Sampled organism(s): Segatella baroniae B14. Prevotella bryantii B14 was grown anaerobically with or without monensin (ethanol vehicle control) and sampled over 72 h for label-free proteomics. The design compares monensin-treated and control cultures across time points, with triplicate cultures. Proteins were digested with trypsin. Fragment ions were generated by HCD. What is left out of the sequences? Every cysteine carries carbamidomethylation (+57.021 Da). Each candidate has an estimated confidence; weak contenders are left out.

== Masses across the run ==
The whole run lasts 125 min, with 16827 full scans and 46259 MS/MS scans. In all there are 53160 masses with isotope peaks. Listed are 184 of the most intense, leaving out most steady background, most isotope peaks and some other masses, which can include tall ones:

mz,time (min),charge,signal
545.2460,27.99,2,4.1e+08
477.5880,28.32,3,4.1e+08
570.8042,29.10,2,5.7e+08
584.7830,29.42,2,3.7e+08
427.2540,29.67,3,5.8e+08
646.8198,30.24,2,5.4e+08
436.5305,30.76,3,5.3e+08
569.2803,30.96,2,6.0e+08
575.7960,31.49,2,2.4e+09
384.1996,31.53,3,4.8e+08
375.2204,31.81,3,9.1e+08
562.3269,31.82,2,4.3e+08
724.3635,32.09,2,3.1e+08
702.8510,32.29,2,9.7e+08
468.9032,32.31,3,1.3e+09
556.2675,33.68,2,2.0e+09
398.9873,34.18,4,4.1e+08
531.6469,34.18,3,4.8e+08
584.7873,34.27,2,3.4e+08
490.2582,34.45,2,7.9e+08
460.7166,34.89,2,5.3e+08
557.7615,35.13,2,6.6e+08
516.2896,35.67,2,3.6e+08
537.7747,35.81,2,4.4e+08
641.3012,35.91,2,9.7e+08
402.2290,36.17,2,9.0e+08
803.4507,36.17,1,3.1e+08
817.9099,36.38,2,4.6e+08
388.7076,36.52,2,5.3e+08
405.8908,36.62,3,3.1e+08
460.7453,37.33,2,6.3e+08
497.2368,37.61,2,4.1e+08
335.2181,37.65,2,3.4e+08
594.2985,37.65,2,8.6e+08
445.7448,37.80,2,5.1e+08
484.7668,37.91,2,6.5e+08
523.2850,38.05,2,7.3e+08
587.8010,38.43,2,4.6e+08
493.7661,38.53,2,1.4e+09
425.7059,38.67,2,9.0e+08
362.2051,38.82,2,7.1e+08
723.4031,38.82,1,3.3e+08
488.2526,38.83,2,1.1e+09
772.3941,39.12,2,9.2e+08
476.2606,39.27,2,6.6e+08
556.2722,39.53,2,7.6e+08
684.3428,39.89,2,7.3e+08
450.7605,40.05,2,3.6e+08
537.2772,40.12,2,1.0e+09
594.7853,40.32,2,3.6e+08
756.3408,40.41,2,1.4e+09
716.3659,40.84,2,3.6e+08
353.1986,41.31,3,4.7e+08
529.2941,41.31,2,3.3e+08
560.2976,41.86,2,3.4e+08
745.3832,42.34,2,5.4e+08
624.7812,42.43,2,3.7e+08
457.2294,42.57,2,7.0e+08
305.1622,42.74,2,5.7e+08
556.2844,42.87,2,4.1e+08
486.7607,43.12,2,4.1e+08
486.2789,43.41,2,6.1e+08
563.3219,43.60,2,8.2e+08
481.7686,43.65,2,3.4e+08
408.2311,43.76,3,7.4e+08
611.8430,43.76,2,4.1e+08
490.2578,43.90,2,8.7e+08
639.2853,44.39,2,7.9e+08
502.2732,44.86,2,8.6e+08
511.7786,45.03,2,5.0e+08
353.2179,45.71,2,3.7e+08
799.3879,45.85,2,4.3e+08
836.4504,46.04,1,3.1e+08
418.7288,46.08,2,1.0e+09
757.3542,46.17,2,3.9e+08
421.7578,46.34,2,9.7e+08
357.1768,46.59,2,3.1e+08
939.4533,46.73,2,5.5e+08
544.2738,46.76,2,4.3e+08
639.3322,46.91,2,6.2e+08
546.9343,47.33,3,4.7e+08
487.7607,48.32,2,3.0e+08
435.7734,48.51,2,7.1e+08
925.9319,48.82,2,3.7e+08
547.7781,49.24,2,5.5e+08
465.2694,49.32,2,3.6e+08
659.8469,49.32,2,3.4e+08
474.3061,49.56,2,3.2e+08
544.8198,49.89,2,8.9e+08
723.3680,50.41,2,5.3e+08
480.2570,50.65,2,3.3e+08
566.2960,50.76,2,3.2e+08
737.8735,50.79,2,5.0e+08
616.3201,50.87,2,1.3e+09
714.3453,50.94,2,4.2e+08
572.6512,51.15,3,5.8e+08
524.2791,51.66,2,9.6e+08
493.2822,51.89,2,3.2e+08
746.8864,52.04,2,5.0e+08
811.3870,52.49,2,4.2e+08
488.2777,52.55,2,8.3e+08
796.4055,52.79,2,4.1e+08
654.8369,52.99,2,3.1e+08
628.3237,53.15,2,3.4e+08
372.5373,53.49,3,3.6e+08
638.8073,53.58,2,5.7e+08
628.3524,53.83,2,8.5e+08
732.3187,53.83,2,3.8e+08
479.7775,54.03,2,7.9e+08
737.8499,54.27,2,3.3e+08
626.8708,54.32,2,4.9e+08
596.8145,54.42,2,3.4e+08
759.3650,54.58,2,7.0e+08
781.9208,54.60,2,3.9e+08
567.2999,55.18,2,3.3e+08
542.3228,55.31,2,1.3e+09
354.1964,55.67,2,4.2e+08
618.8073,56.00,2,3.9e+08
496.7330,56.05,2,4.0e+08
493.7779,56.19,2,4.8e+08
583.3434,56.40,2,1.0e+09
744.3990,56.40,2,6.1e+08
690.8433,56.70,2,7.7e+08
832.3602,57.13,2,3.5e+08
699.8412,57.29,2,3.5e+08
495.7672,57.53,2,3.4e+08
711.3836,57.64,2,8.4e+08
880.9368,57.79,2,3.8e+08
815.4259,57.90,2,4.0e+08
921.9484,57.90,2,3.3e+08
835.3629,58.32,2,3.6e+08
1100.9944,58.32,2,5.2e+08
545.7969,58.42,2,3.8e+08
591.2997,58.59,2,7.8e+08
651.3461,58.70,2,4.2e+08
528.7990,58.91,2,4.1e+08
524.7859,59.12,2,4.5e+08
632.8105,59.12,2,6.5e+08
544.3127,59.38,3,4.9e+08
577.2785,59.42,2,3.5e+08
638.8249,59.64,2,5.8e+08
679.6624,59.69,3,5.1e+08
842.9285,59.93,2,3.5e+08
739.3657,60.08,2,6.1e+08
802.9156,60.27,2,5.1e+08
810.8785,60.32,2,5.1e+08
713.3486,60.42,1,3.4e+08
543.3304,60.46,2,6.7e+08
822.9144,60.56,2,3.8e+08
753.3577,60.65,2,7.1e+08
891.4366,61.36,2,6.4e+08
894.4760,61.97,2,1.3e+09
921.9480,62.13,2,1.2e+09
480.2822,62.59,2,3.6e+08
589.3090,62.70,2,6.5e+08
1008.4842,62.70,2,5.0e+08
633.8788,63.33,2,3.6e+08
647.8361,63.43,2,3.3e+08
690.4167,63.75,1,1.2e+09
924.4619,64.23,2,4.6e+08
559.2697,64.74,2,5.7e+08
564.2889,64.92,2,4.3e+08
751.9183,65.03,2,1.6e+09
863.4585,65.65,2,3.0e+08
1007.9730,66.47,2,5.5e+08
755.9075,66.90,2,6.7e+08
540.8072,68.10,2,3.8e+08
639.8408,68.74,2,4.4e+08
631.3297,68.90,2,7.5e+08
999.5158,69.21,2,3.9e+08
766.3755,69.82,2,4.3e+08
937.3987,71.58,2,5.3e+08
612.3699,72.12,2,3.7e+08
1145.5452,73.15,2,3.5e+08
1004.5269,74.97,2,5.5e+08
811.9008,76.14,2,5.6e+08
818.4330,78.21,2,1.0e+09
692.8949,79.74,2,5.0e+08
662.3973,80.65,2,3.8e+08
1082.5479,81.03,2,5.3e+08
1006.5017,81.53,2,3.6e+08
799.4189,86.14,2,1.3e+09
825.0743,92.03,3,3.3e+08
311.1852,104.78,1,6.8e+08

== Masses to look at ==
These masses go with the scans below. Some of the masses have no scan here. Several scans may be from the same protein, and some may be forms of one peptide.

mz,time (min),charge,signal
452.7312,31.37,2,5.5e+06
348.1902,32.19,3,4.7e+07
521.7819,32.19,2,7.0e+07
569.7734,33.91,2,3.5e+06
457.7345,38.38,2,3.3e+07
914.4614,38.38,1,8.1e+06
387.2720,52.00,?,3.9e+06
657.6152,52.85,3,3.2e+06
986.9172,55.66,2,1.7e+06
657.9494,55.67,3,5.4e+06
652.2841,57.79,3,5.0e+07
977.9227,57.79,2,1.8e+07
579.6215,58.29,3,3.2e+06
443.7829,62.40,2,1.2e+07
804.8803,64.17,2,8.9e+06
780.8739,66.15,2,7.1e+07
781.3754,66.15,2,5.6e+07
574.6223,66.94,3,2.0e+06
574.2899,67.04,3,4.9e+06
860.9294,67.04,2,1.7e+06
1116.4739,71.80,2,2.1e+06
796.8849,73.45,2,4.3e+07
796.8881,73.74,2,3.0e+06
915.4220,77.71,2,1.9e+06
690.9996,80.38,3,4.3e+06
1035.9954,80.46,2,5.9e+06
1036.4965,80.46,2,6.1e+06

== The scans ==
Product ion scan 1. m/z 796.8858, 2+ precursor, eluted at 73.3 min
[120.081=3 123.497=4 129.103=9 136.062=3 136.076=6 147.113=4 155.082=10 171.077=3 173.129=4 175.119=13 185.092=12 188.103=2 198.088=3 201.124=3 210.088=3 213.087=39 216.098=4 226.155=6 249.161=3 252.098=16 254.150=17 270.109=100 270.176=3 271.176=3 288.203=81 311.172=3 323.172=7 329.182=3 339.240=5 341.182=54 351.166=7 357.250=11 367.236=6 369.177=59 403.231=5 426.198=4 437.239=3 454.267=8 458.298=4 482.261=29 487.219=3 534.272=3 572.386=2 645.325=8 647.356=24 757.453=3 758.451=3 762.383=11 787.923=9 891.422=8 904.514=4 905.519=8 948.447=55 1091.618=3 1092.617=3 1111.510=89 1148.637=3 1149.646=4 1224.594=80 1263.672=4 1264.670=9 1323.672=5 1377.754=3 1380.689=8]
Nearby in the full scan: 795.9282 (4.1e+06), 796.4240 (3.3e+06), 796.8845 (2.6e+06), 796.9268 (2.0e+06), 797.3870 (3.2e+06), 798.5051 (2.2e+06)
Explained peaks:
y1 +R	175.119
y2 +I	288.203
y3 +D	403.231
y4 +M	534.272
y5 +L	647.356
y6 +D	762.383
y7 +E	891.422
y8 +G	948.447
y9 +Y	1111.510
y10 +I	1224.594
y11 +V	1323.672
y12 +G	1380.689
b2 +DP	213.087
b3 +G	270.109
b4 +V	369.177
b5 +I	482.261
b6 +Y	645.325
y2-NH3	271.176
b3-H2O	252.098
b4-H2O	351.166
a2	185.092
a4	341.182
a5	454.267
int. PG	155.082
int. PGV	254.150
int. PGVI	367.236
Y immonium	136.076
Proposed sequence: DPGVIYGEDLMDIR 99%
Source protein: Dipeptidyl-peptidase (PBR_0035, D8DXK2, Segatella baroniae)
Probably co-isolated: QSLNGSVFADITPIK (2+, m/z 795.43): y1 147.113, b2 216.098, b3 329.182, y3 357.250, y4 458.298, y8 904.514

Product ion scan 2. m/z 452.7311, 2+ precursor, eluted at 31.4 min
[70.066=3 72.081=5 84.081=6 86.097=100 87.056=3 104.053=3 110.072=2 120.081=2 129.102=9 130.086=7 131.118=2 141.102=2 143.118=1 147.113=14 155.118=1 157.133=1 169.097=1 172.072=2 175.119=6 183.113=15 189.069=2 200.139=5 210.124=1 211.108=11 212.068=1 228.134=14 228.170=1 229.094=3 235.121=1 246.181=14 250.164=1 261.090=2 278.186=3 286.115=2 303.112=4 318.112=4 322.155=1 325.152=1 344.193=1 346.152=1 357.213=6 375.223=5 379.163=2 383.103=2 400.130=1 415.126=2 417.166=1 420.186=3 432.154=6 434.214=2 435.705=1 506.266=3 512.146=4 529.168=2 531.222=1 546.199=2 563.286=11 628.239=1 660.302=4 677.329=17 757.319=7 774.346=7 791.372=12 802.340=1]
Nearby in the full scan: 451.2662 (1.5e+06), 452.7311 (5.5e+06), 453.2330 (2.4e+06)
Explained peaks:
y1 +K	147.113
y2 +V	246.181
y3 +E	375.223
y4 +M	506.266
y5 +G	563.286
y6 +N	677.329
y7 +N	791.372
b2 +LN	228.134
y1-H2O	129.102
y1-NH3	130.086
y2-H2O	228.170
y3-H2O	357.213
y6-NH3	660.302
y7-NH3	774.346
b2-H2O	210.124
b2-NH3	211.108
b3-NH3	325.152
a2	200.139
int. NG	172.072
int. GM	189.069
int. NN	229.094
int. ME	261.090
int. NNG	286.115
int. NGM	303.112
int. GME	318.112
int. NGME	432.154
V immonium	72.081
K-NH3 immonium	84.081
L/I immonium	86.097
N immonium	87.056
M immonium	104.053
Proposed sequence: LNNGMEVK 99%
Source protein: Dipeptidyl-peptidase (PBR_0035, D8DXK2, Segatella baroniae)

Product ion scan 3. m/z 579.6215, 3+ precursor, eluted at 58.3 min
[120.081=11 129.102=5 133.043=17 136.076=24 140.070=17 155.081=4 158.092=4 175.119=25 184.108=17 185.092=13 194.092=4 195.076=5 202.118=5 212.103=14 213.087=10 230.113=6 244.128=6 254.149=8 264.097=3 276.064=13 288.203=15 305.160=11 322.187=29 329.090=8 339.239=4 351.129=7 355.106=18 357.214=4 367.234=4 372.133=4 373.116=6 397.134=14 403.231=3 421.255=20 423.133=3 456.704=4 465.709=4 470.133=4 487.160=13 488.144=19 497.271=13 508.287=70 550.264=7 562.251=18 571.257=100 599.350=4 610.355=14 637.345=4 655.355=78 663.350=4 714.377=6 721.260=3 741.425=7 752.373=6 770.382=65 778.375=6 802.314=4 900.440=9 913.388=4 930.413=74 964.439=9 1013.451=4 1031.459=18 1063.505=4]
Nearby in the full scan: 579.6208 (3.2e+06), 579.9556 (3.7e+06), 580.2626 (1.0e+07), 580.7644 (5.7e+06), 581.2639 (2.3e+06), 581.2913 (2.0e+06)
Relative to scan 1, this peptide measures about 144.09 Da heavier. Shared peaks include scan 1's y1, y2 and y3.
Explained peaks:
y1 +R	175.119
y2 +I	288.203
y3 +D	403.231
y3 2+	202.118
y4 +M[Oxidation]	550.264
y5 +L	663.350
y6 +D	778.375
y8 +GE	964.439
b2 +KD	244.128
b5 +PGV	497.271
b6 +I	610.355
y1-NH3	158.092
y5-CH4SO	599.350
y6-CH4SO	714.377
y8-CH4SO	900.440
y9-CH4SO	1063.505
Y immonium	136.076
Proposed sequence: KDPGVIYGEDLM[Oxidation]DIR 90%
Source protein: Dipeptidyl-peptidase (PBR_0035, D8DXK2, Segatella baroniae)
Probably co-isolated: QTCDFSVFR (2+, m/z 580.26): b2 230.113, y2 322.187, y3 421.255, y4 508.287, y5 655.355, y6 770.382, y7 930.413, y8 1031.459

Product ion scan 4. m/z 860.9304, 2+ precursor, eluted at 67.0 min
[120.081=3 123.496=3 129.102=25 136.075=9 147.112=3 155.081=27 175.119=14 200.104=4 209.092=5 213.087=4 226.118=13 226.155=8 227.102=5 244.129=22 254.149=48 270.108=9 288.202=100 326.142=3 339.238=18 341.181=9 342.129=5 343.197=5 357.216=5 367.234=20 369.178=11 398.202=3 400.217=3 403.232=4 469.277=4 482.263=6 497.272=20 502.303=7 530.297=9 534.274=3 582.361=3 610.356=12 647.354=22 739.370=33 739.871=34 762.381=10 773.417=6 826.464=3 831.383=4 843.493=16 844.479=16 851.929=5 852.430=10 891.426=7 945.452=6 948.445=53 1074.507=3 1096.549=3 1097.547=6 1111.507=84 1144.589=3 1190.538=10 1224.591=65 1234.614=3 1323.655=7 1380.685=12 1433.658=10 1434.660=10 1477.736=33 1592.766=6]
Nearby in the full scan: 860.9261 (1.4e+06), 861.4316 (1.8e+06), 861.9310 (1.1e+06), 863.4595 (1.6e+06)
Relative to scan 3, this peptide measures about 16.00 Da lighter. Recurring here: that scan's b2, b5, b6, y1, y2 and y3. Moved by the same mass: that scan's y4 to 534.274, y5 to 647.354, y6 to 762.381, y8 to 948.445.
Explained peaks:
y1 +R	175.119
y2 +I	288.202
y3 +D	403.232
y4 +M	534.274
y5 +L	647.354
y6 +D	762.381
y7 +E	891.426
y8 +G	948.445
y9 +Y	1111.507
y10 +I	1224.591
y11 +V	1323.655
y12 +G	1380.685
y13 +P	1477.736
y13 2+	739.370
y14 +D	1592.766
b2 +KD	244.129
b3 +P	341.181
b4 +G	398.202
b5 +V	497.272
b6 +I	610.356
b7 +Y	773.417
b10 +GED	1074.507
b13 +LMD	1433.658
b2-H2O	226.118
b2-NH3	227.102
a5	469.277
a6	582.361
p-H2O 2+	851.929
int. PG	155.081
int. DP	213.087
int. PGV	254.149
int. DPG	270.108
int. PGVI	367.234
int. DPGV	369.178
int. PGVIY	530.297
Y immonium	136.075
y13 2+ M+1	739.871
p-H2O 2+ M+1	852.430
b13 M+1	1434.660
Proposed sequence: KDPGVIYGEDLMDIR 99%
Source protein: Dipeptidyl-peptidase (PBR_0035, D8DXK2, Segatella baroniae)

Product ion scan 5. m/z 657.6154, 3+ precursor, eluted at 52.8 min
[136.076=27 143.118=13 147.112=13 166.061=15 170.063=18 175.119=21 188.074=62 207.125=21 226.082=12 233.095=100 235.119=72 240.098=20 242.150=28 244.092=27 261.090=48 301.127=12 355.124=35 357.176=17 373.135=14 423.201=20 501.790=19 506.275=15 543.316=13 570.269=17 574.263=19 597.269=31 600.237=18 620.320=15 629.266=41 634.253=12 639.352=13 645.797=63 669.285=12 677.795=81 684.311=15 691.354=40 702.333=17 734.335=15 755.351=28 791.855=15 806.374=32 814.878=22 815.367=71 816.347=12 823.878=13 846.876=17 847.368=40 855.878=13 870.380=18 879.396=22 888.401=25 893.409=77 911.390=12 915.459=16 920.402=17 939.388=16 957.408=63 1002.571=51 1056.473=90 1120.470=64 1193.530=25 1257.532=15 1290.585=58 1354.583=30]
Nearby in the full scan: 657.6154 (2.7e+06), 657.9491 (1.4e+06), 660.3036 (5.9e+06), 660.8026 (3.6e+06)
Explained peaks:
y1 +R	175.119
y3 +TM[Oxidation]	423.201
y4 +F	570.269
y5 +N	684.311
y6 +A	755.351
y7 +D	870.380
y8 +S	957.408
y9 +Y	1120.470
y10 +H	1257.532
y10 2+	629.266
y11 +P	1354.583
y11 2+	677.795
y12 2+ +L	734.335
y13 2+ +D	791.855
y14 2+ +Q	855.878
y15 2+ +E	920.402
b2 +ME	261.090
y4-CH4SO	506.275
y6-CH4SO	691.354
y7-CH4SO	806.374
y8-CH4SO	893.409
y9-CH4SO	1056.473
y10-CH4SO	1193.530
y10-CH4SO 2+	597.269
y11-CH4SO	1290.585
y11-CH4SO 2+	645.797
y11-NH3 2+	669.285
y12-CH4SO 2+	702.333
y14-CH4SO 2+	823.878
y14-H2O 2+	846.876
y14-NH3 2+	847.368
y15-CH4SO 2+	888.401
y15-H2O 2+	911.390
b5-NH3	600.237
b14-H2O 2+	816.347
a2	233.095
int. PH-CO	207.125
int. PH	235.119
int. QD	244.092
int. HY	301.127
int. EQD-H2O	355.124
int. QDL	357.176
int. EQD	373.135
Y immonium	136.076
Proposed sequence: MEQDLPHYSDANFTM[Oxidation]R 99%
Source protein: Dipeptidyl-peptidase (PBR_0035, D8DXK2, Segatella baroniae)

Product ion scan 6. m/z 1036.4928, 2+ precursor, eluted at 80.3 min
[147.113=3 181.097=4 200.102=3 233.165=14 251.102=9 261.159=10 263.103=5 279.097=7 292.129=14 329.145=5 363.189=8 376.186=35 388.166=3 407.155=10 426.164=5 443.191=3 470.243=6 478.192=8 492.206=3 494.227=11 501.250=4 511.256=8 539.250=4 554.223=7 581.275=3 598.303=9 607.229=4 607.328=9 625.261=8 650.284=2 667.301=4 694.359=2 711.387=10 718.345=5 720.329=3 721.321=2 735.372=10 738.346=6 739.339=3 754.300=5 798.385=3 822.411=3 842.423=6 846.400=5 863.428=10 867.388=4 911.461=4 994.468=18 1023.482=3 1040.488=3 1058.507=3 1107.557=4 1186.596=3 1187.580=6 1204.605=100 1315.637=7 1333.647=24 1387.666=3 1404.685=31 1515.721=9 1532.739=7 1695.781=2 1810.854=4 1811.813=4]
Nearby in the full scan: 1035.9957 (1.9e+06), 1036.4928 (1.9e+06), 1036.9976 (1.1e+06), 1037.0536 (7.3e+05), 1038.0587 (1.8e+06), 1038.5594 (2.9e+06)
Explained peaks:
y1 +K	147.113
y3 +SE	363.189
y4 +M	494.227
y6 +QL	735.372
y7 +Q	863.428
y8 +M	994.468
y9 +I	1107.557
y10 +P	1204.605
y11 +E	1333.647
y12 +A	1404.685
y13 +Q	1532.739
b2 +IF	261.159
b3 +D	376.186
b4 +Y	539.250
b6 +QA	738.346
b7 +E	867.388
y6-NH3	718.345
y7-NH3	846.400
y10-H2O	1186.596
y10-NH3	1187.580
y11-H2O	1315.637
y12-NH3	1387.666
y13-NH3	1515.721
b5-NH3	650.284
b6-H2O	720.329
b6-NH3	721.321
a2	233.165
a4	511.256
int. QA	200.102
int. DY-CO	251.102
int. FD	263.103
int. DY	279.097
int. YQ	292.129
int. QAE	329.145
int. MQQ	388.166
int. DYQ	407.155
int. FDY	426.164
int. PIMQ	470.243
int. DYQA	478.192
int. YQAE	492.206
int. IMQQ	501.250
int. FDYQ	554.223
int. PIMQQ	598.303
int. PIMQQL	711.387
Proposed sequence: IFDYQAEPIMQQLMSEK via the M+1 peak 99%
Source protein: Dipeptidyl-peptidase (PBR_0035, D8DXK2, Segatella baroniae)

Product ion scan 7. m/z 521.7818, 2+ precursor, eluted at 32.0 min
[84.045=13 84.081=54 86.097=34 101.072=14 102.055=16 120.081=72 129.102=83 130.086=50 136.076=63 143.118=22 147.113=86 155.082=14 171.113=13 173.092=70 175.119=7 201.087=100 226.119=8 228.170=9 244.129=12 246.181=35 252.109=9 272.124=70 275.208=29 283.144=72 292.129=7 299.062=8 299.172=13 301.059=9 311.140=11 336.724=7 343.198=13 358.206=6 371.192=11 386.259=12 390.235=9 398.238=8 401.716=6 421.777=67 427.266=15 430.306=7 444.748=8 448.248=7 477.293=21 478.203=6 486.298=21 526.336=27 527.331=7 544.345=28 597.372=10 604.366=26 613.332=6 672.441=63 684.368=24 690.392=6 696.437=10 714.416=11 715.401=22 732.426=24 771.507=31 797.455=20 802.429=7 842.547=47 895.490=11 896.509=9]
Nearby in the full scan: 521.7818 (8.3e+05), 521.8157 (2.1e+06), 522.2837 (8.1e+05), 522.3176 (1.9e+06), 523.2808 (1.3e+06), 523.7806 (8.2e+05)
Explained peaks:
y1 +K	147.113
y2 +K	275.208
y3 +D	390.235
y5 +TI	604.366
y6 +Q	732.426
y7 +Y	895.490
y7 2+	448.248
b2 +FY	311.140
y1-H2O	129.102
y1-NH3	130.086
y6-H2O	714.416
y6-NH3	715.401
y6-NH3 2+	358.206
a2	283.144
int. QTI	343.198
Q-NH3 immonium	84.045
K-NH3 immonium	84.081
L/I immonium	86.097
Q immonium	101.072
F immonium	120.081
Y immonium	136.076
Proposed sequence: FYQTIDKK 99%
Source protein: Dipeptidyl-peptidase (PBR_0035, D8DXK2, Segatella baroniae)
Probably co-isolated: AEAVKNALVK (2+, m/z 521.82): b2 201.087, y2 246.181, b3 272.124, b4 371.192, y4 430.306, y5 544.345, b6 613.332, y6 672.441, b7 684.368, y7 771.507, b8 797.455, y8 842.547

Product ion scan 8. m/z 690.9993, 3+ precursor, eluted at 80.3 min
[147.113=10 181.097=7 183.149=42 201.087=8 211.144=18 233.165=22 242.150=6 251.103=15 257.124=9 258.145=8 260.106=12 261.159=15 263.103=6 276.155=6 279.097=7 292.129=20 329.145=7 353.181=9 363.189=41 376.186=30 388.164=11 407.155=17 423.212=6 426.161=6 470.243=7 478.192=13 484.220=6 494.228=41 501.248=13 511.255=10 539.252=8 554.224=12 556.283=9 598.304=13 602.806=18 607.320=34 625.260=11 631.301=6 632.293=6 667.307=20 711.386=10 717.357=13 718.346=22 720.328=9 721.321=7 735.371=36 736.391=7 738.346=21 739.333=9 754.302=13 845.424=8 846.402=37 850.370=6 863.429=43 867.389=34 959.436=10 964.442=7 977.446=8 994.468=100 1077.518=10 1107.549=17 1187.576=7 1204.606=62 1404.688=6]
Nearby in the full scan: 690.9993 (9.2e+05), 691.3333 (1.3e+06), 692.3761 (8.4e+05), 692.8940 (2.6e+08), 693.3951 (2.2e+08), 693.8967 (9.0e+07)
Explained peaks:
y1 +K	147.113
y2 +E	276.155
y3 +S	363.189
y4 +M	494.228
y6 +QL	735.371
y7 +Q	863.429
y8 +M	994.468
y9 +I	1107.549
y10 +P	1204.606
y10 2+	602.806
y12 +AE	1404.688
b2 +IF	261.159
b3 +D	376.186
b4 +Y	539.252
b5 +Q	667.307
b6 +A	738.346
b7 +E	867.389
b8 +P	964.442
b9 +I	1077.518
y2-H2O	258.145
y6-H2O	717.357
y6-NH3	718.346
y7-H2O	845.424
y7-NH3	846.402
y7-H2O 2+	423.212
y8-NH3	977.446
y10-NH3	1187.576
b6-H2O	720.328
b6-NH3	721.321
a2	233.165
a4	511.255
int. PI-CO	183.149
int. AE	201.087
int. PI	211.144
int. QL	242.150
int. DY-CO	251.103
int. QQ	257.124
int. MQ	260.106
int. FD	263.103
int. DY	279.097
int. YQ	292.129
int. QAE	329.145
int. MQQ	388.164
int. DYQ	407.155
int. PIMQ	470.243
int. DYQA	478.192
int. IMQQ	501.248
int. FDYQ	554.224
int. PIMQQ	598.304
int. PIMQQL	711.386
Proposed sequence: IFDYQAEPIMQQLMSEK 99%
Source protein: Dipeptidyl-peptidase (PBR_0035, D8DXK2, Segatella baroniae)

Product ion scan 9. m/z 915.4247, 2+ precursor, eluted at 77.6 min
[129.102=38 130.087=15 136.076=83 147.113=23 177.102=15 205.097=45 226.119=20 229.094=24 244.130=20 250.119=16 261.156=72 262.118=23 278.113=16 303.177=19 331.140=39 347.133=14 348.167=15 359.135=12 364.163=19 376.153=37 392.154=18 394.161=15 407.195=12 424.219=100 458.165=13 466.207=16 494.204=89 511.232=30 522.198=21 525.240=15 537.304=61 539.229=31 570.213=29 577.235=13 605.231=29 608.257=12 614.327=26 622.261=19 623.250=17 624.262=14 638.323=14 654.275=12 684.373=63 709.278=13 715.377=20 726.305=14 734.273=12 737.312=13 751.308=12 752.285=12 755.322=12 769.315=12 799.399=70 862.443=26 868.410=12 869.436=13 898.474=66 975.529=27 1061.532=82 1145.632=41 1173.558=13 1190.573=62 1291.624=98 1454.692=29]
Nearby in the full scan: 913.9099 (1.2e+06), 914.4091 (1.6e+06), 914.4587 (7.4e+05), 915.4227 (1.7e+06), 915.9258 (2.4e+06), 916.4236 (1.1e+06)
Explained peaks:
y1 +K	147.113
y2 +N	261.156
y3 +Y	424.219
y4 +L	537.304
y5 +F	684.373
y6 +D	799.399
y7 +V	898.474
y8 +Y	1061.532
y9 +E	1190.573
y10 +T	1291.624
y11 +Y	1454.692
b2 +FG	205.097
b3 +G	262.118
b5 +NY	539.229
b7 +TE	769.315
y1-H2O	129.102
y1-NH3	130.087
y2-NH3	244.130
y3-NH3	407.195
y9-NH3	1173.558
b4-NH3	359.135
b5-NH3	522.198
b6-H2O	622.261
b6-NH3	623.250
b7-H2O	751.308
b7-NH3	752.285
a2	177.102
a5	511.232
int. GGN	229.094
int. NY-CO	250.119
int. NY	278.113
int. YTE-H2O	376.153
int. GGNY	392.154
int. YTE	394.161
Y immonium	136.076
Proposed sequence: FGGNYTEYVDFLYNK 99%
Source protein: Dipeptidyl-peptidase (PBR_0035, D8DXK2, Segatella baroniae)

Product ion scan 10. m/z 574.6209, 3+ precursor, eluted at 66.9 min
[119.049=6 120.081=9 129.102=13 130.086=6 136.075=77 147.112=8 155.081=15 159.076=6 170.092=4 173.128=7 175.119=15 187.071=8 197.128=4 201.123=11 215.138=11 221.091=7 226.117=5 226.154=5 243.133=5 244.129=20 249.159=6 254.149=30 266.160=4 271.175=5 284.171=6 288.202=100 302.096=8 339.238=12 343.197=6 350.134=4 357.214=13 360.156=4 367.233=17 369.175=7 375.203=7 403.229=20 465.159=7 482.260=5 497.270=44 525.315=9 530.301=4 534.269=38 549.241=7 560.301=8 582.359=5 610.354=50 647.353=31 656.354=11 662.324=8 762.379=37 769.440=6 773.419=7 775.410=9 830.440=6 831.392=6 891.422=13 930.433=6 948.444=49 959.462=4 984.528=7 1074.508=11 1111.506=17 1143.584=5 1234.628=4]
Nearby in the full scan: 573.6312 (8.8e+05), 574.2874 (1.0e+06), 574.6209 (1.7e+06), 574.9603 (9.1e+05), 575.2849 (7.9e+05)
Explained peaks:
y1 +R	175.119
y2 +I	288.202
y3 +D	403.229
y4 +M	534.269
y5 +L	647.353
y6 +D	762.379
y7 +E	891.422
y8 +G	948.444
y9 +Y	1111.506
b2 +KD	244.129
b5 +PGV	497.270
b6 +I	610.354
b7 +Y	773.419
b8 +G	830.440
b10 +ED	1074.508
y2-NH3	271.175
y8-H2O	930.433
b2-H2O	226.117
a6	582.359
int. PG	155.081
int. GE-CO	159.076
int. GE	187.071
int. YG	221.091
int. PGV	254.149
int. GED	302.096
int. YGE	350.134
int. DLM	360.156
int. PGVI	367.233
int. DPGV	369.175
int. YGED	465.159
Y immonium	136.075
Proposed sequence: KDPGVIYGEDLMDIR via the M+1 peak 99%
Source protein: Dipeptidyl-peptidase (PBR_0035, D8DXK2, Segatella baroniae)

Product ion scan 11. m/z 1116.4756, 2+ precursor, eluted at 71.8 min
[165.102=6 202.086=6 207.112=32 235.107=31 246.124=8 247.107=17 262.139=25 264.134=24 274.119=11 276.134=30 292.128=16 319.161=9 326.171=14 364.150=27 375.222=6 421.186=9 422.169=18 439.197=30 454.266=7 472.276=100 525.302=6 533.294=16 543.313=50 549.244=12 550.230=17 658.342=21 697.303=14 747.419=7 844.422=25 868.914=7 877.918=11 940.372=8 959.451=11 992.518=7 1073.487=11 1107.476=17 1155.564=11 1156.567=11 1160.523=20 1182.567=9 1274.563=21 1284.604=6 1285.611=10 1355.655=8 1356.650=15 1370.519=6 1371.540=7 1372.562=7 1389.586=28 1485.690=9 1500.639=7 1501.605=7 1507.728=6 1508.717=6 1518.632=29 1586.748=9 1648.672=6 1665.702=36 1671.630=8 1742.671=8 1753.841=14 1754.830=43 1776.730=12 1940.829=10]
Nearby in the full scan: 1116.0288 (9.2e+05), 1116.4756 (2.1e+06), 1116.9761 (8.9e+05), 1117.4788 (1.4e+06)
Explained peaks:
y2 +DK	262.139
y3 +L	375.222
y4 +P	472.276
y5 +A	543.313
y6 +D	658.342
y7 +W	844.422
y8 +D	959.451
y9 +N	1073.487
y10 +S	1160.523
y11 +N	1274.563
y12 +D	1389.586
y13 +E	1518.632
y14 +F	1665.702
y16 +FQ	1940.829
b2 +QY	292.128
b3 +F	439.197
y4-H2O	454.266
y5-H2O	525.302
y12-NH3	1372.562
y13-NH3	1501.605
y14-NH3	1648.672
y15-NH3	1776.730
b2-H2O	274.119
b3-H2O	421.186
b3-NH3	422.169
b4-H2O	549.244
b4-NH3	550.230
b5-NH3	697.303
b11-H2O	1370.519
b13-H2O	1671.630
b14-H2O	1742.671
a2	264.134
p-H2O 2+	1107.476
int. FQ	276.134
int. PLD	326.171
Proposed sequence: QYFQFEDNSNDWDAPLDK 99%
Source protein: Dipeptidyl-peptidase (PBR_0035, D8DXK2, Segatella baroniae)
Probably co-isolated: AYELPATEAEYNMTITIGDK (2+, m/z 1115.53): b2 235.107, y3 319.161, b3 364.150, y5 533.294, y7 747.419, y10 1155.564, y11 1284.604, y12 1355.655, y16 1753.841

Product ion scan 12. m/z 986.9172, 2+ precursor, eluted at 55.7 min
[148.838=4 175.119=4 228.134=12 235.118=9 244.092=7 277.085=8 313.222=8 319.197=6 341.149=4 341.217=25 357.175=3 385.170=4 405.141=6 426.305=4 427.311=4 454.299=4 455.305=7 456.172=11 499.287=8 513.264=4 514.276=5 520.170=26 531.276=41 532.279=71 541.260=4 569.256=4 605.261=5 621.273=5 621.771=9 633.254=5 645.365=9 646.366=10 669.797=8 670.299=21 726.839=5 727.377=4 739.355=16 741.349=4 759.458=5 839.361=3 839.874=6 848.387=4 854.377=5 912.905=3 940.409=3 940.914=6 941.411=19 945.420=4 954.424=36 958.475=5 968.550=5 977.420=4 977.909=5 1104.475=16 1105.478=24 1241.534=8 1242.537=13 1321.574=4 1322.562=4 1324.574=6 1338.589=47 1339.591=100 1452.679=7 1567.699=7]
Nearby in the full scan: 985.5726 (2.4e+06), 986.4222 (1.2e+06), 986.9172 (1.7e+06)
Explained peaks:
y1 +R	175.119
y6	739.355
y7 +D	854.377
y8 +S	941.411
y9 +Y	1104.475
y10 +H	1241.534
y10 2+	621.273
y11 +P	1338.589
y11 2+	669.797
b2 +M[Oxidation]E	277.085
b3 +Q	405.141
b4 +D	520.170
b5 +L	633.254
y14-NH3 2+	839.361
b4-CH4SO	456.172
b5-CH4SO	569.256
a5	605.261
int. QDL	357.175
y10 2+ M+1	621.771
y11 2+ M+1	670.299
y9 M+1	1105.478
y10 M+1	1242.537
y11 M+1	1339.591
Proposed sequence: M[Oxidation]EQDLPHYSDANFTMR via the M+2 peak 90%
Source protein: Dipeptidyl-peptidase (PBR_0035, D8DXK2, Segatella baroniae)

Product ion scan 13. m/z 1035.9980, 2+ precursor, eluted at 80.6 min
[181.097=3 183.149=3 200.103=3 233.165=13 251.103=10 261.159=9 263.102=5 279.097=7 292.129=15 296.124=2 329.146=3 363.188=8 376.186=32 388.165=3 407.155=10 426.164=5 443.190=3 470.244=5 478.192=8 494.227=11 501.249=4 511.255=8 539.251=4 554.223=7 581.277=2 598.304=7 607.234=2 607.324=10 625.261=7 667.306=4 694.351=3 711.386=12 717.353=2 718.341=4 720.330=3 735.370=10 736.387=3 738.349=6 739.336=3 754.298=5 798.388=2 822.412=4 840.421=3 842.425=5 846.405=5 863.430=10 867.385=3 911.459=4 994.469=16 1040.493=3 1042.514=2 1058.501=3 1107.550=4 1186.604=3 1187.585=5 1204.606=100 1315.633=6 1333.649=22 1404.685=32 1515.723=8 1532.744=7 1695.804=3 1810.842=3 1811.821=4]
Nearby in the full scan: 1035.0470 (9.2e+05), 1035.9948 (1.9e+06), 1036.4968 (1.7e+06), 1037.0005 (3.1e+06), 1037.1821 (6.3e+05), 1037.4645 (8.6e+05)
Same neutral mass as scan 8, in a different charge state and at about the same time. Shared peaks include that scan's y3, y4, y6, y7, y8, y9, y10 and y12.
Explained peaks:
y3 +SEK	363.188
y4 +M	494.227
y6 +QL	735.370
y7 +Q	863.430
y8 +M	994.469
y9 +I	1107.550
y10 +P	1204.606
y11 +E	1333.649
y12 +A	1404.685
y13 +Q	1532.744
y14 +Y	1695.804
y15 +D	1810.842
b2 +IF	261.159
b3 +D	376.186
b4 +Y	539.251
b5 +Q	667.306
b6 +A	738.349
b7 +E	867.385
y6-H2O	717.353
y6-NH3	718.341
y7-NH3	846.405
y10-H2O	1186.604
y10-NH3	1187.585
y11-H2O	1315.633
y13-NH3	1515.723
b6-H2O	720.330
a2	233.165
a4	511.255
int. QA	200.103
int. DY-CO	251.103
int. FD	263.102
int. DY	279.097
int. YQ	292.129
int. QAE	329.146
int. MQQ	388.165
int. DYQ	407.155
int. FDY	426.164
int. PIMQ	470.244
int. DYQA	478.192
int. IMQQ	501.249
int. FDYQ	554.223
int. PIMQQ	598.304
int. PIMQQL	711.386
Proposed sequence: IFDYQAEPIMQQLMSEK 99%
Source protein: Dipeptidyl-peptidase (PBR_0035, D8DXK2, Segatella baroniae)

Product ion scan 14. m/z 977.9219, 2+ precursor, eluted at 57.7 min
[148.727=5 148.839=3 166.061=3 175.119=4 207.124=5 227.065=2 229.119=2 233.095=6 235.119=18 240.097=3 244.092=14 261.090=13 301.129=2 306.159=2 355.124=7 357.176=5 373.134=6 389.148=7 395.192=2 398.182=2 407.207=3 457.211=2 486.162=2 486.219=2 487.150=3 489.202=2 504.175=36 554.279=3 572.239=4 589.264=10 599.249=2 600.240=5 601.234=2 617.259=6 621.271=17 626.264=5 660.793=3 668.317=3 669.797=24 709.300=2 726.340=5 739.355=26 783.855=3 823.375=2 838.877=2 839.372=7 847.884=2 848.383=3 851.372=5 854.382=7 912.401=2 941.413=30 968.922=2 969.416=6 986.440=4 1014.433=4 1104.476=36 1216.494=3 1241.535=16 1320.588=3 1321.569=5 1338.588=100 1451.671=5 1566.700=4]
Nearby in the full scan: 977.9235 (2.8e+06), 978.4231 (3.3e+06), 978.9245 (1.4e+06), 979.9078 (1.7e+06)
Relative to scan 5, this peptide measures about 16.00 Da lighter. Recurring here: that scan's b2 and y1. Shifted by that mass: scan 5's y3 to 407.207, y4 to 554.279, y5 to 668.317, y6 to 739.355, y7 to 854.382.
Explained peaks:
y1 +R	175.119
y2 +M	306.159
y3 +T	407.207
y4 +F	554.279
y5 +N	668.317
y6 +A	739.355
y7 +D	854.382
y8 +S	941.413
y9 +Y	1104.476
y10 +H	1241.535
y10 2+	621.271
y11 +P	1338.588
y11 2+	669.797
y12 +L	1451.671
y12 2+	726.340
y13 +D	1566.700
y13 2+	783.855
y14 2+ +Q	847.884
y15 2+ +E	912.401
b2 +ME	261.090
b3 +Q	389.148
b4 +D	504.175
b5 +L	617.259
b7 +PH	851.372
b8 +Y	1014.433
b10 +SD	1216.494
y11-H2O	1320.588
y11-NH3	1321.569
y11-H2O 2+	660.793
y14-H2O 2+	838.877
y14-NH3 2+	839.372
b4-H2O	486.162
b4-NH3	487.150
b5-H2O	599.249
a2	233.095
a5	589.264
a7	823.375
a8	986.440
p-H2O 2+	968.922
p-NH3 2+	969.416
int. PH-CO	207.124
int. DL	229.119
int. PH	235.119
int. QD	244.092
int. HY	301.129
int. EQD-H2O	355.124
int. QDL	357.176
int. EQD	373.134
int. PHY	398.182
int. EQDL	486.219
int. PHYSD	600.240
y14 2+ M+1	848.383
Proposed sequence: MEQDLPHYSDANFTMR 99%
Source protein: Dipeptidyl-peptidase (PBR_0035, D8DXK2, Segatella baroniae)

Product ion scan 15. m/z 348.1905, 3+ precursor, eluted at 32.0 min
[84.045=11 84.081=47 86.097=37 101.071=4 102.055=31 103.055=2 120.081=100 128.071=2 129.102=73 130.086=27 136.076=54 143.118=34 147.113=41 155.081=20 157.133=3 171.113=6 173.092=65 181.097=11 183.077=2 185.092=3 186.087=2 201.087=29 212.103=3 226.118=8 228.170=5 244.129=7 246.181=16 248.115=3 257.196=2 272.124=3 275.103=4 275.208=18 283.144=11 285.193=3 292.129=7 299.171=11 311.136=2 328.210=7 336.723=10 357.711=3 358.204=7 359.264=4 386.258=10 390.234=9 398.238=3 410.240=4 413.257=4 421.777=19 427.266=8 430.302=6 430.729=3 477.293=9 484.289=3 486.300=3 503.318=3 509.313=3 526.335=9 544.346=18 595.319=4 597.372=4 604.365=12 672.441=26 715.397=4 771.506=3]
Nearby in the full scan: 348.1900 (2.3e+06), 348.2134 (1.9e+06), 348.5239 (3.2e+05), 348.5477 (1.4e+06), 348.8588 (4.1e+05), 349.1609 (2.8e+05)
The same neutral mass as scan 7, at another charge and at about the same time. Shared peaks include scan 7's b2, y1, y2, y3 and y5.
Explained peaks:
y1 +K	147.113
y2 +K	275.208
y3 +D	390.234
y4 +I	503.318
y5 +T	604.365
b2 +FY	311.136
y1-H2O	129.102
y1-NH3	130.086
y2-H2O	257.196
y6-NH3	715.397
y6-H2O 2+	357.711
y6-NH3 2+	358.204
a2	283.144
Q-NH3 immonium	84.045
K-NH3 immonium	84.081
L/I immonium	86.097
Q immonium	101.071
F immonium	120.081
Y immonium	136.076
Proposed sequence: FYQTIDKK 99%
Source protein: Dipeptidyl-peptidase (PBR_0035, D8DXK2, Segatella baroniae)
Probably co-isolated: AEAVKNALVK (3+, m/z 348.21): b2 201.087, y2 246.181, b3 272.124, y3 359.264, y4 430.302, y5 544.346, y6 672.441, y7 771.506

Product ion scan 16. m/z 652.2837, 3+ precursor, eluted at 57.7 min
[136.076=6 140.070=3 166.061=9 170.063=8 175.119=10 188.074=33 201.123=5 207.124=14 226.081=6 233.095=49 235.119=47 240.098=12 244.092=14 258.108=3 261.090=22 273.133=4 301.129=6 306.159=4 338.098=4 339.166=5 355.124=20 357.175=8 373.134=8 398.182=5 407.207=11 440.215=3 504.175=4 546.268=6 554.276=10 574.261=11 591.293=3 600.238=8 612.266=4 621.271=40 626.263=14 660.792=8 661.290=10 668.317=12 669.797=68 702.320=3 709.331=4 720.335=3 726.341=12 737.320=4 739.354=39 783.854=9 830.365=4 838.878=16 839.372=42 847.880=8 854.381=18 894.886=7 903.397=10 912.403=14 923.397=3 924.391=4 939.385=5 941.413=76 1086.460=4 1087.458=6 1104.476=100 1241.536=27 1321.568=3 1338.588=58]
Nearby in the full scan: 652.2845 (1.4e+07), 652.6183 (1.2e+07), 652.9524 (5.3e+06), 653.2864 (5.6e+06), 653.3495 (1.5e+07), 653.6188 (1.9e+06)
The same neutral mass as scan 14, at another charge and at about the same time. The peaks in common include that scan's y10, y10 2+, y11, y11 2+, y12 2+, y13 2+, y14 2+ and y15 2+.
Explained peaks:
y1 +R	175.119
y2 +M	306.159
y3 +T	407.207
y4 +F	554.276
y5 +N	668.317
y6 +A	739.354
y7 +D	854.381
y8 +S	941.413
y9 +Y	1104.476
y10 +H	1241.536
y10 2+	621.271
y11 +P	1338.588
y11 2+	669.797
y12 2+ +L	726.341
y13 2+ +D	783.854
y14 2+ +Q	847.880
y15 2+ +E	912.403
b2 +ME	261.090
b4 +QD	504.175
y8-H2O	923.397
y8-NH3	924.391
y9-H2O	1086.460
y9-NH3	1087.458
y10-H2O 2+	612.266
y11-NH3	1321.568
y11-H2O 2+	660.792
y11-NH3 2+	661.290
y14-H2O 2+	838.878
y14-NH3 2+	839.372
y15-H2O 2+	903.397
b5-NH3	600.238
a2	233.095
int. PH-CO	207.124
int. PH	235.119
int. EQ-H2O	240.098
int. QD	244.092
int. EQ	258.108
int. HY-CO	273.133
int. HY	301.129
int. EQD-H2O	355.124
int. QDL	357.175
int. EQD	373.134
int. PHY	398.182
Y immonium	136.076
Proposed sequence: MEQDLPHYSDANFTMR 99%
Source protein: Dipeptidyl-peptidase (PBR_0035, D8DXK2, Segatella baroniae)

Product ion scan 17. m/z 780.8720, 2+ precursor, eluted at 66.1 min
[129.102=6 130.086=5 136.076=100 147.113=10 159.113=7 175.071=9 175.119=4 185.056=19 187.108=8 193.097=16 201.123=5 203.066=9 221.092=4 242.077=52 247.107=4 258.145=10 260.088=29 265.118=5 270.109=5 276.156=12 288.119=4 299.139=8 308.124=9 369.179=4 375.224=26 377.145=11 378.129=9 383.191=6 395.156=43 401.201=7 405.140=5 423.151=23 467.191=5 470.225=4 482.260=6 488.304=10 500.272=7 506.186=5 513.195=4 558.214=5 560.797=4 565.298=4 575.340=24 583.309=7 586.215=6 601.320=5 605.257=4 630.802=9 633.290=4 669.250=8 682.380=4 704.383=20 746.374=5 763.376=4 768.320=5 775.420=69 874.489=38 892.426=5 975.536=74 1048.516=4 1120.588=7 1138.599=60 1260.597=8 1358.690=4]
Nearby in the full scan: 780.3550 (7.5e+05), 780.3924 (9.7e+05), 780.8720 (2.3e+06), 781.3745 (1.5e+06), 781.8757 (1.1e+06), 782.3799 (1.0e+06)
Explained peaks:
y1 +K	147.113
y2 +E	276.156
y3 +V	375.224
y4 +I	488.304
y5 +S	575.340
y6 +E	704.383
y7 +A	775.420
y8 +V	874.489
y9 +T	975.536
y10 +Y	1138.599
y12 +GY	1358.690
b2 +DS	203.066
b3 +G	260.088
b4 +Y	423.151
b5 +Y	586.215
y1-H2O	129.102
y1-NH3	130.086
y2-H2O	258.145
y10-H2O	1120.588
y10-H2O 2+	560.797
b2-H2O	185.056
b3-H2O	242.077
b4-H2O	405.140
b6-H2O	669.250
b7-H2O	768.320
a2	175.071
a4	395.156
int. GY-CO	193.097
int. TV	201.123
int. GY	221.092
int. YT-H2O	247.107
int. YT	265.118
int. AES-H2O	270.109
int. AES	288.119
int. SGY	308.124
int. TVAE	401.201
Y immonium	136.076
Proposed sequence: DSGYYTVAESIVEK 99%
Source protein: Dipeptidyl-peptidase (PBR_0035, D8DXK2, Segatella baroniae)

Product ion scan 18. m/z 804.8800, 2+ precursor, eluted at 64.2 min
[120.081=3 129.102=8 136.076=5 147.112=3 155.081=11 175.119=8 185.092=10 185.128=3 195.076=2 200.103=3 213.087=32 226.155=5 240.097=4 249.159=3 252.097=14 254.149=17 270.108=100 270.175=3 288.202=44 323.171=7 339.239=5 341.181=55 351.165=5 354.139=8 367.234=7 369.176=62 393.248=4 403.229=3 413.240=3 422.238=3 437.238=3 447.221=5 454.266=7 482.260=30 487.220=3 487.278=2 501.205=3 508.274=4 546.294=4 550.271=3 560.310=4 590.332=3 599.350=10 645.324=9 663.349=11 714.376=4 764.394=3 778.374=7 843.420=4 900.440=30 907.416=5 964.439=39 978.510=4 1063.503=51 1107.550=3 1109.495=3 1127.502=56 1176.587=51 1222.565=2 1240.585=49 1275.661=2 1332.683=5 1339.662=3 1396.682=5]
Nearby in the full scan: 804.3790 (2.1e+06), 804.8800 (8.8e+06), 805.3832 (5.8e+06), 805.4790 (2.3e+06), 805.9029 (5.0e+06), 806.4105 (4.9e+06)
Relative to scan 1, this peptide measures about 15.99 Da heavier. The peaks in common include scan 1's b2, b3, b4, b5, b6, y1, y2 and y3. Moved by the same mass: scan 1's y5 to 663.349, y6 to 778.374, y7 to 907.416, y8 to 964.439, y9 to 1127.502.
Explained peaks:
y1 +R	175.119
y2 +I	288.202
y3 +D	403.229
y5 +LM[Oxidation]	663.349
y6 +D	778.374
y7 +E	907.416
y8 +G	964.439
y9 +Y	1127.502
y10 +I	1240.585
y11 +V	1339.662
y12 +G	1396.682
b2 +DP	213.087
b3 +G	270.108
b4 +V	369.176
b5 +I	482.260
b6 +Y	645.324
y5-CH4SO	599.350
y6-CH4SO	714.376
y7-CH4SO	843.420
y8-CH4SO	900.440
y9-CH4SO	1063.503
y9-H2O	1109.495
y10-CH4SO	1176.587
y10-H2O	1222.565
y11-CH4SO	1275.661
y12-CH4SO	1332.683
b2-H2O	195.076
b3-H2O	252.097
b4-H2O	351.165
a2	185.092
a4	341.181
a5	454.266
int. PG	155.081
int. PGV	254.149
int. PGVI	367.234
Y immonium	136.076
Proposed sequence: DPGVIYGEDLM[Oxidation]DIR 99%
Source protein: Dipeptidyl-peptidase (PBR_0035, D8DXK2, Segatella baroniae)

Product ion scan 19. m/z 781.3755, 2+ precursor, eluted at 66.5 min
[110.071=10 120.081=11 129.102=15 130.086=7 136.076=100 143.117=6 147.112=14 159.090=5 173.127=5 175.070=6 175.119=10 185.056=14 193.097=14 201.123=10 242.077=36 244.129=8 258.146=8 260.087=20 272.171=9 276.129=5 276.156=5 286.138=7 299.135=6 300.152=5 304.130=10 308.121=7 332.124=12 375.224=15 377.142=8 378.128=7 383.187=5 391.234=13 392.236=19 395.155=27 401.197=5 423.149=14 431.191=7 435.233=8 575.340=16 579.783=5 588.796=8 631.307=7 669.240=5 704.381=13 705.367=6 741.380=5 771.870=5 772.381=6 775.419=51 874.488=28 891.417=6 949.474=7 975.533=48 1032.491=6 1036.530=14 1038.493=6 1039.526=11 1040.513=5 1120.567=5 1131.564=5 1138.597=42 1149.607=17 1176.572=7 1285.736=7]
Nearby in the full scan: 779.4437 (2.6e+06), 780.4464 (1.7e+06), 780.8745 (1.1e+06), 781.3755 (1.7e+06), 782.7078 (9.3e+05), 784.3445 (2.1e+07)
Explained peaks:
y1 +K	147.112
y2 +E	276.156
y3 +V	375.224
y5 +SI	575.340
y6 +E	704.381
y7 +A	775.419
y8 +V	874.488
y9 +T	975.533
y10 +Y	1138.597
b3 +DSG	260.087
b4 +Y	423.149
y1-H2O	129.102
y1-NH3	130.086
y2-H2O	258.146
b2-H2O	185.056
b3-H2O	242.077
a2	175.070
a4	395.155
p-H2O 2+	771.870
int. TV-CO	173.127
int. TV	201.123
int. SGY	308.121
Y immonium	136.076
Proposed sequence: DSGYYTVAESIVEK via the M+1 peak 99%
Source protein: Dipeptidyl-peptidase (PBR_0035, D8DXK2, Segatella baroniae)

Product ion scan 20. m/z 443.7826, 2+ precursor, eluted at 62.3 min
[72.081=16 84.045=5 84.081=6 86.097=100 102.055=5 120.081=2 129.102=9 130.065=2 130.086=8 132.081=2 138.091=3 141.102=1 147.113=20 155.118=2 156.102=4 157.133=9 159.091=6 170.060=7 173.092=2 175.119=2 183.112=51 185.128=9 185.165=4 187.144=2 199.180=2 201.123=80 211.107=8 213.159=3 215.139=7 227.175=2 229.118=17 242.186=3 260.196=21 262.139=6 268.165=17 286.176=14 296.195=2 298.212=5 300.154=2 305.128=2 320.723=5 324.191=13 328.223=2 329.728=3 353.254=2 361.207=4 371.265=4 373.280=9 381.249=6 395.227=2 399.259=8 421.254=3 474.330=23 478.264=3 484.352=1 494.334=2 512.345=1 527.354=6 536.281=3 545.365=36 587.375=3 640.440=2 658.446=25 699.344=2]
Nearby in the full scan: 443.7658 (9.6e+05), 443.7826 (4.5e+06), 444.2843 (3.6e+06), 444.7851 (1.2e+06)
Explained peaks:
y1 +K	147.113
y2 +L	260.196
y3 +L	373.280
y4 +T	474.330
y5 +A	545.365
y6 +L	658.446
y6 2+	329.728
b2 +EV	229.118
y1-H2O	129.102
y1-NH3	130.086
y2-H2O	242.186
y5-H2O	527.354
y6-H2O	640.440
y6-H2O 2+	320.723
b2-H2O	211.107
b3-H2O	324.191
b4-H2O	395.227
a1	102.055
a2	201.123
int. LA-CO	157.133
int. AT	173.092
int. LA	185.128
int. VL-CO	185.165
int. TL-CO	187.144
int. LL-CO	199.180
int. VL	213.159
int. TL	215.139
int. LL	227.175
int. LAT-H2O	268.165
int. LAT	286.176
int. TLL	328.223
int. LATL	399.259
V immonium	72.081
E-H2O immonium	84.045
K-NH3 immonium	84.081
L/I immonium	86.097
Proposed sequence: EVLATLLK 99%
Source protein: Dipeptidyl-peptidase (PBR_0035, D8DXK2, Segatella baroniae)

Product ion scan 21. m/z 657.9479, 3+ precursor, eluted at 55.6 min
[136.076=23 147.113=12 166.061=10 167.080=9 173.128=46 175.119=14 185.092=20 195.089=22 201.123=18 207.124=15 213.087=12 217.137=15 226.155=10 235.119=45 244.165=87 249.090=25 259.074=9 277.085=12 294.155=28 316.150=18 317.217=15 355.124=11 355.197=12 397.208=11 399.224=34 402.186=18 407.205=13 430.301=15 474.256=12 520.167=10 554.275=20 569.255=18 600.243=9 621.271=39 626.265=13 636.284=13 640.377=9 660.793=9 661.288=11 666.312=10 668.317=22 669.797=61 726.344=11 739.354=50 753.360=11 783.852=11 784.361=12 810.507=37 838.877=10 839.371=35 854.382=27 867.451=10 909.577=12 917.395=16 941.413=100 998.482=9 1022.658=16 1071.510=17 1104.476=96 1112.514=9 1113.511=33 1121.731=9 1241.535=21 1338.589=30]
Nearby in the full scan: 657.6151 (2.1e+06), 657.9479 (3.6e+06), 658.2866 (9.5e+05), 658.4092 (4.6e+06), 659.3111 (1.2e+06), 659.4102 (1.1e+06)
Explained peaks:
y1 +R	175.119
y3 +TM	407.205
y4 +F	554.275
y5 +N	668.317
y6 +A	739.354
y7 +D	854.382
y8 +S	941.413
y9 +Y	1104.476
y10 +H	1241.535
y10 2+	621.271
y11 +P	1338.589
y11 2+	669.797
y12 2+ +L	726.344
y13 2+ +D	783.852
b2 +M[Oxidation]E	277.085
b4 +QD	520.167
y11-H2O 2+	660.793
y11-NH3 2+	661.288
y14-H2O 2+	838.877
y14-NH3 2+	839.371
b2-CH4SO	213.087
b2-H2O	259.074
b5-CH4SO	569.255
b6-CH4SO	666.312
a2	249.090
p-CH4SO 3+	636.284
int. PH-CO	207.124
int. PH	235.119
int. PHYSD	600.243
Y immonium	136.076
Proposed sequence: M[Oxidation]EQDLPHYSDANFTMR via the M+1 peak 98%
Source protein: Dipeptidyl-peptidase (PBR_0035, D8DXK2, Segatella baroniae)

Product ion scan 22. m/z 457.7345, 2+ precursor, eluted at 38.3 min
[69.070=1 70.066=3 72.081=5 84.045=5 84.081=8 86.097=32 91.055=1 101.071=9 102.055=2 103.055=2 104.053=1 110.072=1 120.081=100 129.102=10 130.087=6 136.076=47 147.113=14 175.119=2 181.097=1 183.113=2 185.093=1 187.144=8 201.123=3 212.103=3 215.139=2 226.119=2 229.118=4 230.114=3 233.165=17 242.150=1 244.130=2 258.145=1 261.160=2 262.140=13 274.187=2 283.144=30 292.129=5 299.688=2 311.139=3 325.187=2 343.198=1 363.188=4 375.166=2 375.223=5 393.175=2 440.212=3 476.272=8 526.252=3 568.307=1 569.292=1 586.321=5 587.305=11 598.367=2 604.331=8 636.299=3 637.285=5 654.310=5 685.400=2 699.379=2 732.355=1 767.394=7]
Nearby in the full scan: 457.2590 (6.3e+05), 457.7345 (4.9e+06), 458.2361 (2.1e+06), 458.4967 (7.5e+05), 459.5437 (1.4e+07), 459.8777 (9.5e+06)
Against scan 7, this peptide measures about 128.09 Da lighter. Recurring here: scan 7's b2 and y1. Moved by the same mass: that scan's y3 to 262.140 (y2 here), y5 to 476.272 (y4 here), y6 to 604.331 (y5 here), y7 to 767.394 (y6 here).
Explained peaks:
y1 +K	147.113
y2 +D	262.140
y3 +I	375.223
y4 +T	476.272
y5 +Q	604.331
y6 +Y	767.394
b2 +FY	311.139
y1-H2O	129.102
y1-NH3	130.087
y2-H2O	244.130
y5-H2O	586.321
y5-NH3	587.305
b5-NH3	636.299
a2	283.144
int. TI-CO	187.144
int. ID-CO	201.123
int. QT-H2O	212.103
int. TI	215.139
int. ID	229.118
int. QT	230.114
int. YQ	292.129
int. QTI-H2O	325.187
int. QTI	343.198
int. YQT-H2O	375.166
int. YQT	393.175
Q-NH3 immonium	84.045
K-NH3 immonium	84.081
L/I immonium	86.097
Q immonium	101.071
F immonium	120.081
Y immonium	136.076
Proposed sequence: FYQTIDK 99%
Source protein: Dipeptidyl-peptidase (PBR_0035, D8DXK2, Segatella baroniae)

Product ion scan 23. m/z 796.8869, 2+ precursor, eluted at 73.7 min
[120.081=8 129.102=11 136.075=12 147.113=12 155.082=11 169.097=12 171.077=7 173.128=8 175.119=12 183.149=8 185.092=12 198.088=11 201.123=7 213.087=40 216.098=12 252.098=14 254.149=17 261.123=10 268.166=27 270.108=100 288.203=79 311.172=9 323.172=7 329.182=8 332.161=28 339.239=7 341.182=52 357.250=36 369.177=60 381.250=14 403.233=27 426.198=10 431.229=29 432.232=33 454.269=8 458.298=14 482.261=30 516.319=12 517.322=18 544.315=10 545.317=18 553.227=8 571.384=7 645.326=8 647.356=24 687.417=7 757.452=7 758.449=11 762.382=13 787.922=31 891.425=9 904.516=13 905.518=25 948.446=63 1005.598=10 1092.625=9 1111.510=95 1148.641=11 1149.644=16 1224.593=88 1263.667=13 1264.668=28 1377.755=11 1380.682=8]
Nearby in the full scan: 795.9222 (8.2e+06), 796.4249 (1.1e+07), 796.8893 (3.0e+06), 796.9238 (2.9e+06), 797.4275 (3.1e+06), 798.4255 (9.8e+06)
Same precursor as scan 1 and at about the same time. The peaks in common include that scan's y3, y5, y6, y7, y8, y9, y10 and y12.
Explained peaks:
y1 +R	175.119
y2 +I	288.203
y3 +D	403.233
y5 +LM	647.356
y6 +D	762.382
y7 +E	891.425
y8 +G	948.446
y9 +Y	1111.510
y10 +I	1224.593
y12 +GV	1380.682
b2 +DP	213.087
b3 +G	270.108
b4 +V	369.177
b5 +I	482.261
b6 +Y	645.326
b3-H2O	252.098
a2	185.092
a4	341.182
a5	454.269
int. PG	155.082
int. PGV	254.149
Y immonium	136.075
Proposed sequence: DPGVIYGEDLMDIR 99%
Source protein: Dipeptidyl-peptidase (PBR_0035, D8DXK2, Segatella baroniae)

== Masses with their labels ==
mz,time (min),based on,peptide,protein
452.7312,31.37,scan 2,LNNGMEVK,Dipeptidyl-peptidase (D8DXK2)
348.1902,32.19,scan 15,FYQTIDKK,Dipeptidyl-peptidase (D8DXK2)
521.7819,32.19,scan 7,FYQTIDKK,Dipeptidyl-peptidase (D8DXK2)
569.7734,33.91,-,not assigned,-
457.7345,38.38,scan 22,FYQTIDK,Dipeptidyl-peptidase (D8DXK2)
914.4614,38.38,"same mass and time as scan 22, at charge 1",FYQTIDK,Dipeptidyl-peptidase (D8DXK2)
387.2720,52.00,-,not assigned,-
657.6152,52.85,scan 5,MEQDLPHYSDANFTM[Oxidation]R,Dipeptidyl-peptidase (D8DXK2)
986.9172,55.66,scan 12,M[Oxidation]EQDLPHYSDANFTMR via the M+2 peak,Dipeptidyl-peptidase (D8DXK2)
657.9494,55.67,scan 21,M[Oxidation]EQDLPHYSDANFTMR via the M+1 peak,Dipeptidyl-peptidase (D8DXK2)
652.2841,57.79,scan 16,MEQDLPHYSDANFTMR,Dipeptidyl-peptidase (D8DXK2)
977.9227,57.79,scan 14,MEQDLPHYSDANFTMR,Dipeptidyl-peptidase (D8DXK2)
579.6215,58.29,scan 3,KDPGVIYGEDLM[Oxidation]DIR,Dipeptidyl-peptidase (D8DXK2)
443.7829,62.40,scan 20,EVLATLLK,Dipeptidyl-peptidase (D8DXK2)
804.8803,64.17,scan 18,DPGVIYGEDLM[Oxidation]DIR,Dipeptidyl-peptidase (D8DXK2)
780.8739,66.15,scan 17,DSGYYTVAESIVEK,Dipeptidyl-peptidase (D8DXK2)
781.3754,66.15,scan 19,DSGYYTVAESIVEK via the M+1 peak,Dipeptidyl-peptidase (D8DXK2)
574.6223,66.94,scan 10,KDPGVIYGEDLMDIR via the M+1 peak,Dipeptidyl-peptidase (D8DXK2)
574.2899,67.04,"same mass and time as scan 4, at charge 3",KDPGVIYGEDLMDIR,Dipeptidyl-peptidase (D8DXK2)
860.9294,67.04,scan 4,KDPGVIYGEDLMDIR,Dipeptidyl-peptidase (D8DXK2)
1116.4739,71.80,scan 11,QYFQFEDNSNDWDAPLDK,Dipeptidyl-peptidase (D8DXK2)
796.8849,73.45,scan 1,DPGVIYGEDLMDIR,Dipeptidyl-peptidase (D8DXK2)
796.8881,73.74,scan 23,DPGVIYGEDLMDIR,Dipeptidyl-peptidase (D8DXK2)
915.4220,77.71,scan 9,FGGNYTEYVDFLYNK,Dipeptidyl-peptidase (D8DXK2)
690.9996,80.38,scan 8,IFDYQAEPIMQQLMSEK,Dipeptidyl-peptidase (D8DXK2)
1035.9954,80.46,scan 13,IFDYQAEPIMQQLMSEK,Dipeptidyl-peptidase (D8DXK2)
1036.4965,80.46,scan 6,IFDYQAEPIMQQLMSEK via the M+1 peak,Dipeptidyl-peptidase (D8DXK2)

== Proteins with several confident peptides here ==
- Scans 1, 2, 3, 4, 5, 6, 7, 8, 9, 10, 11, 12, 13, 14, 15, 16, 17, 18, 19, 20, 21, 22 and 23: 11 peptides of Dipeptidyl-peptidase (PBR_0035, D8DXK2, Segatella baroniae). These scans cover residues 415-422, 431-456, 470-492, 511-525, 553-568, 583-596 and 603-619 of its 711 residues.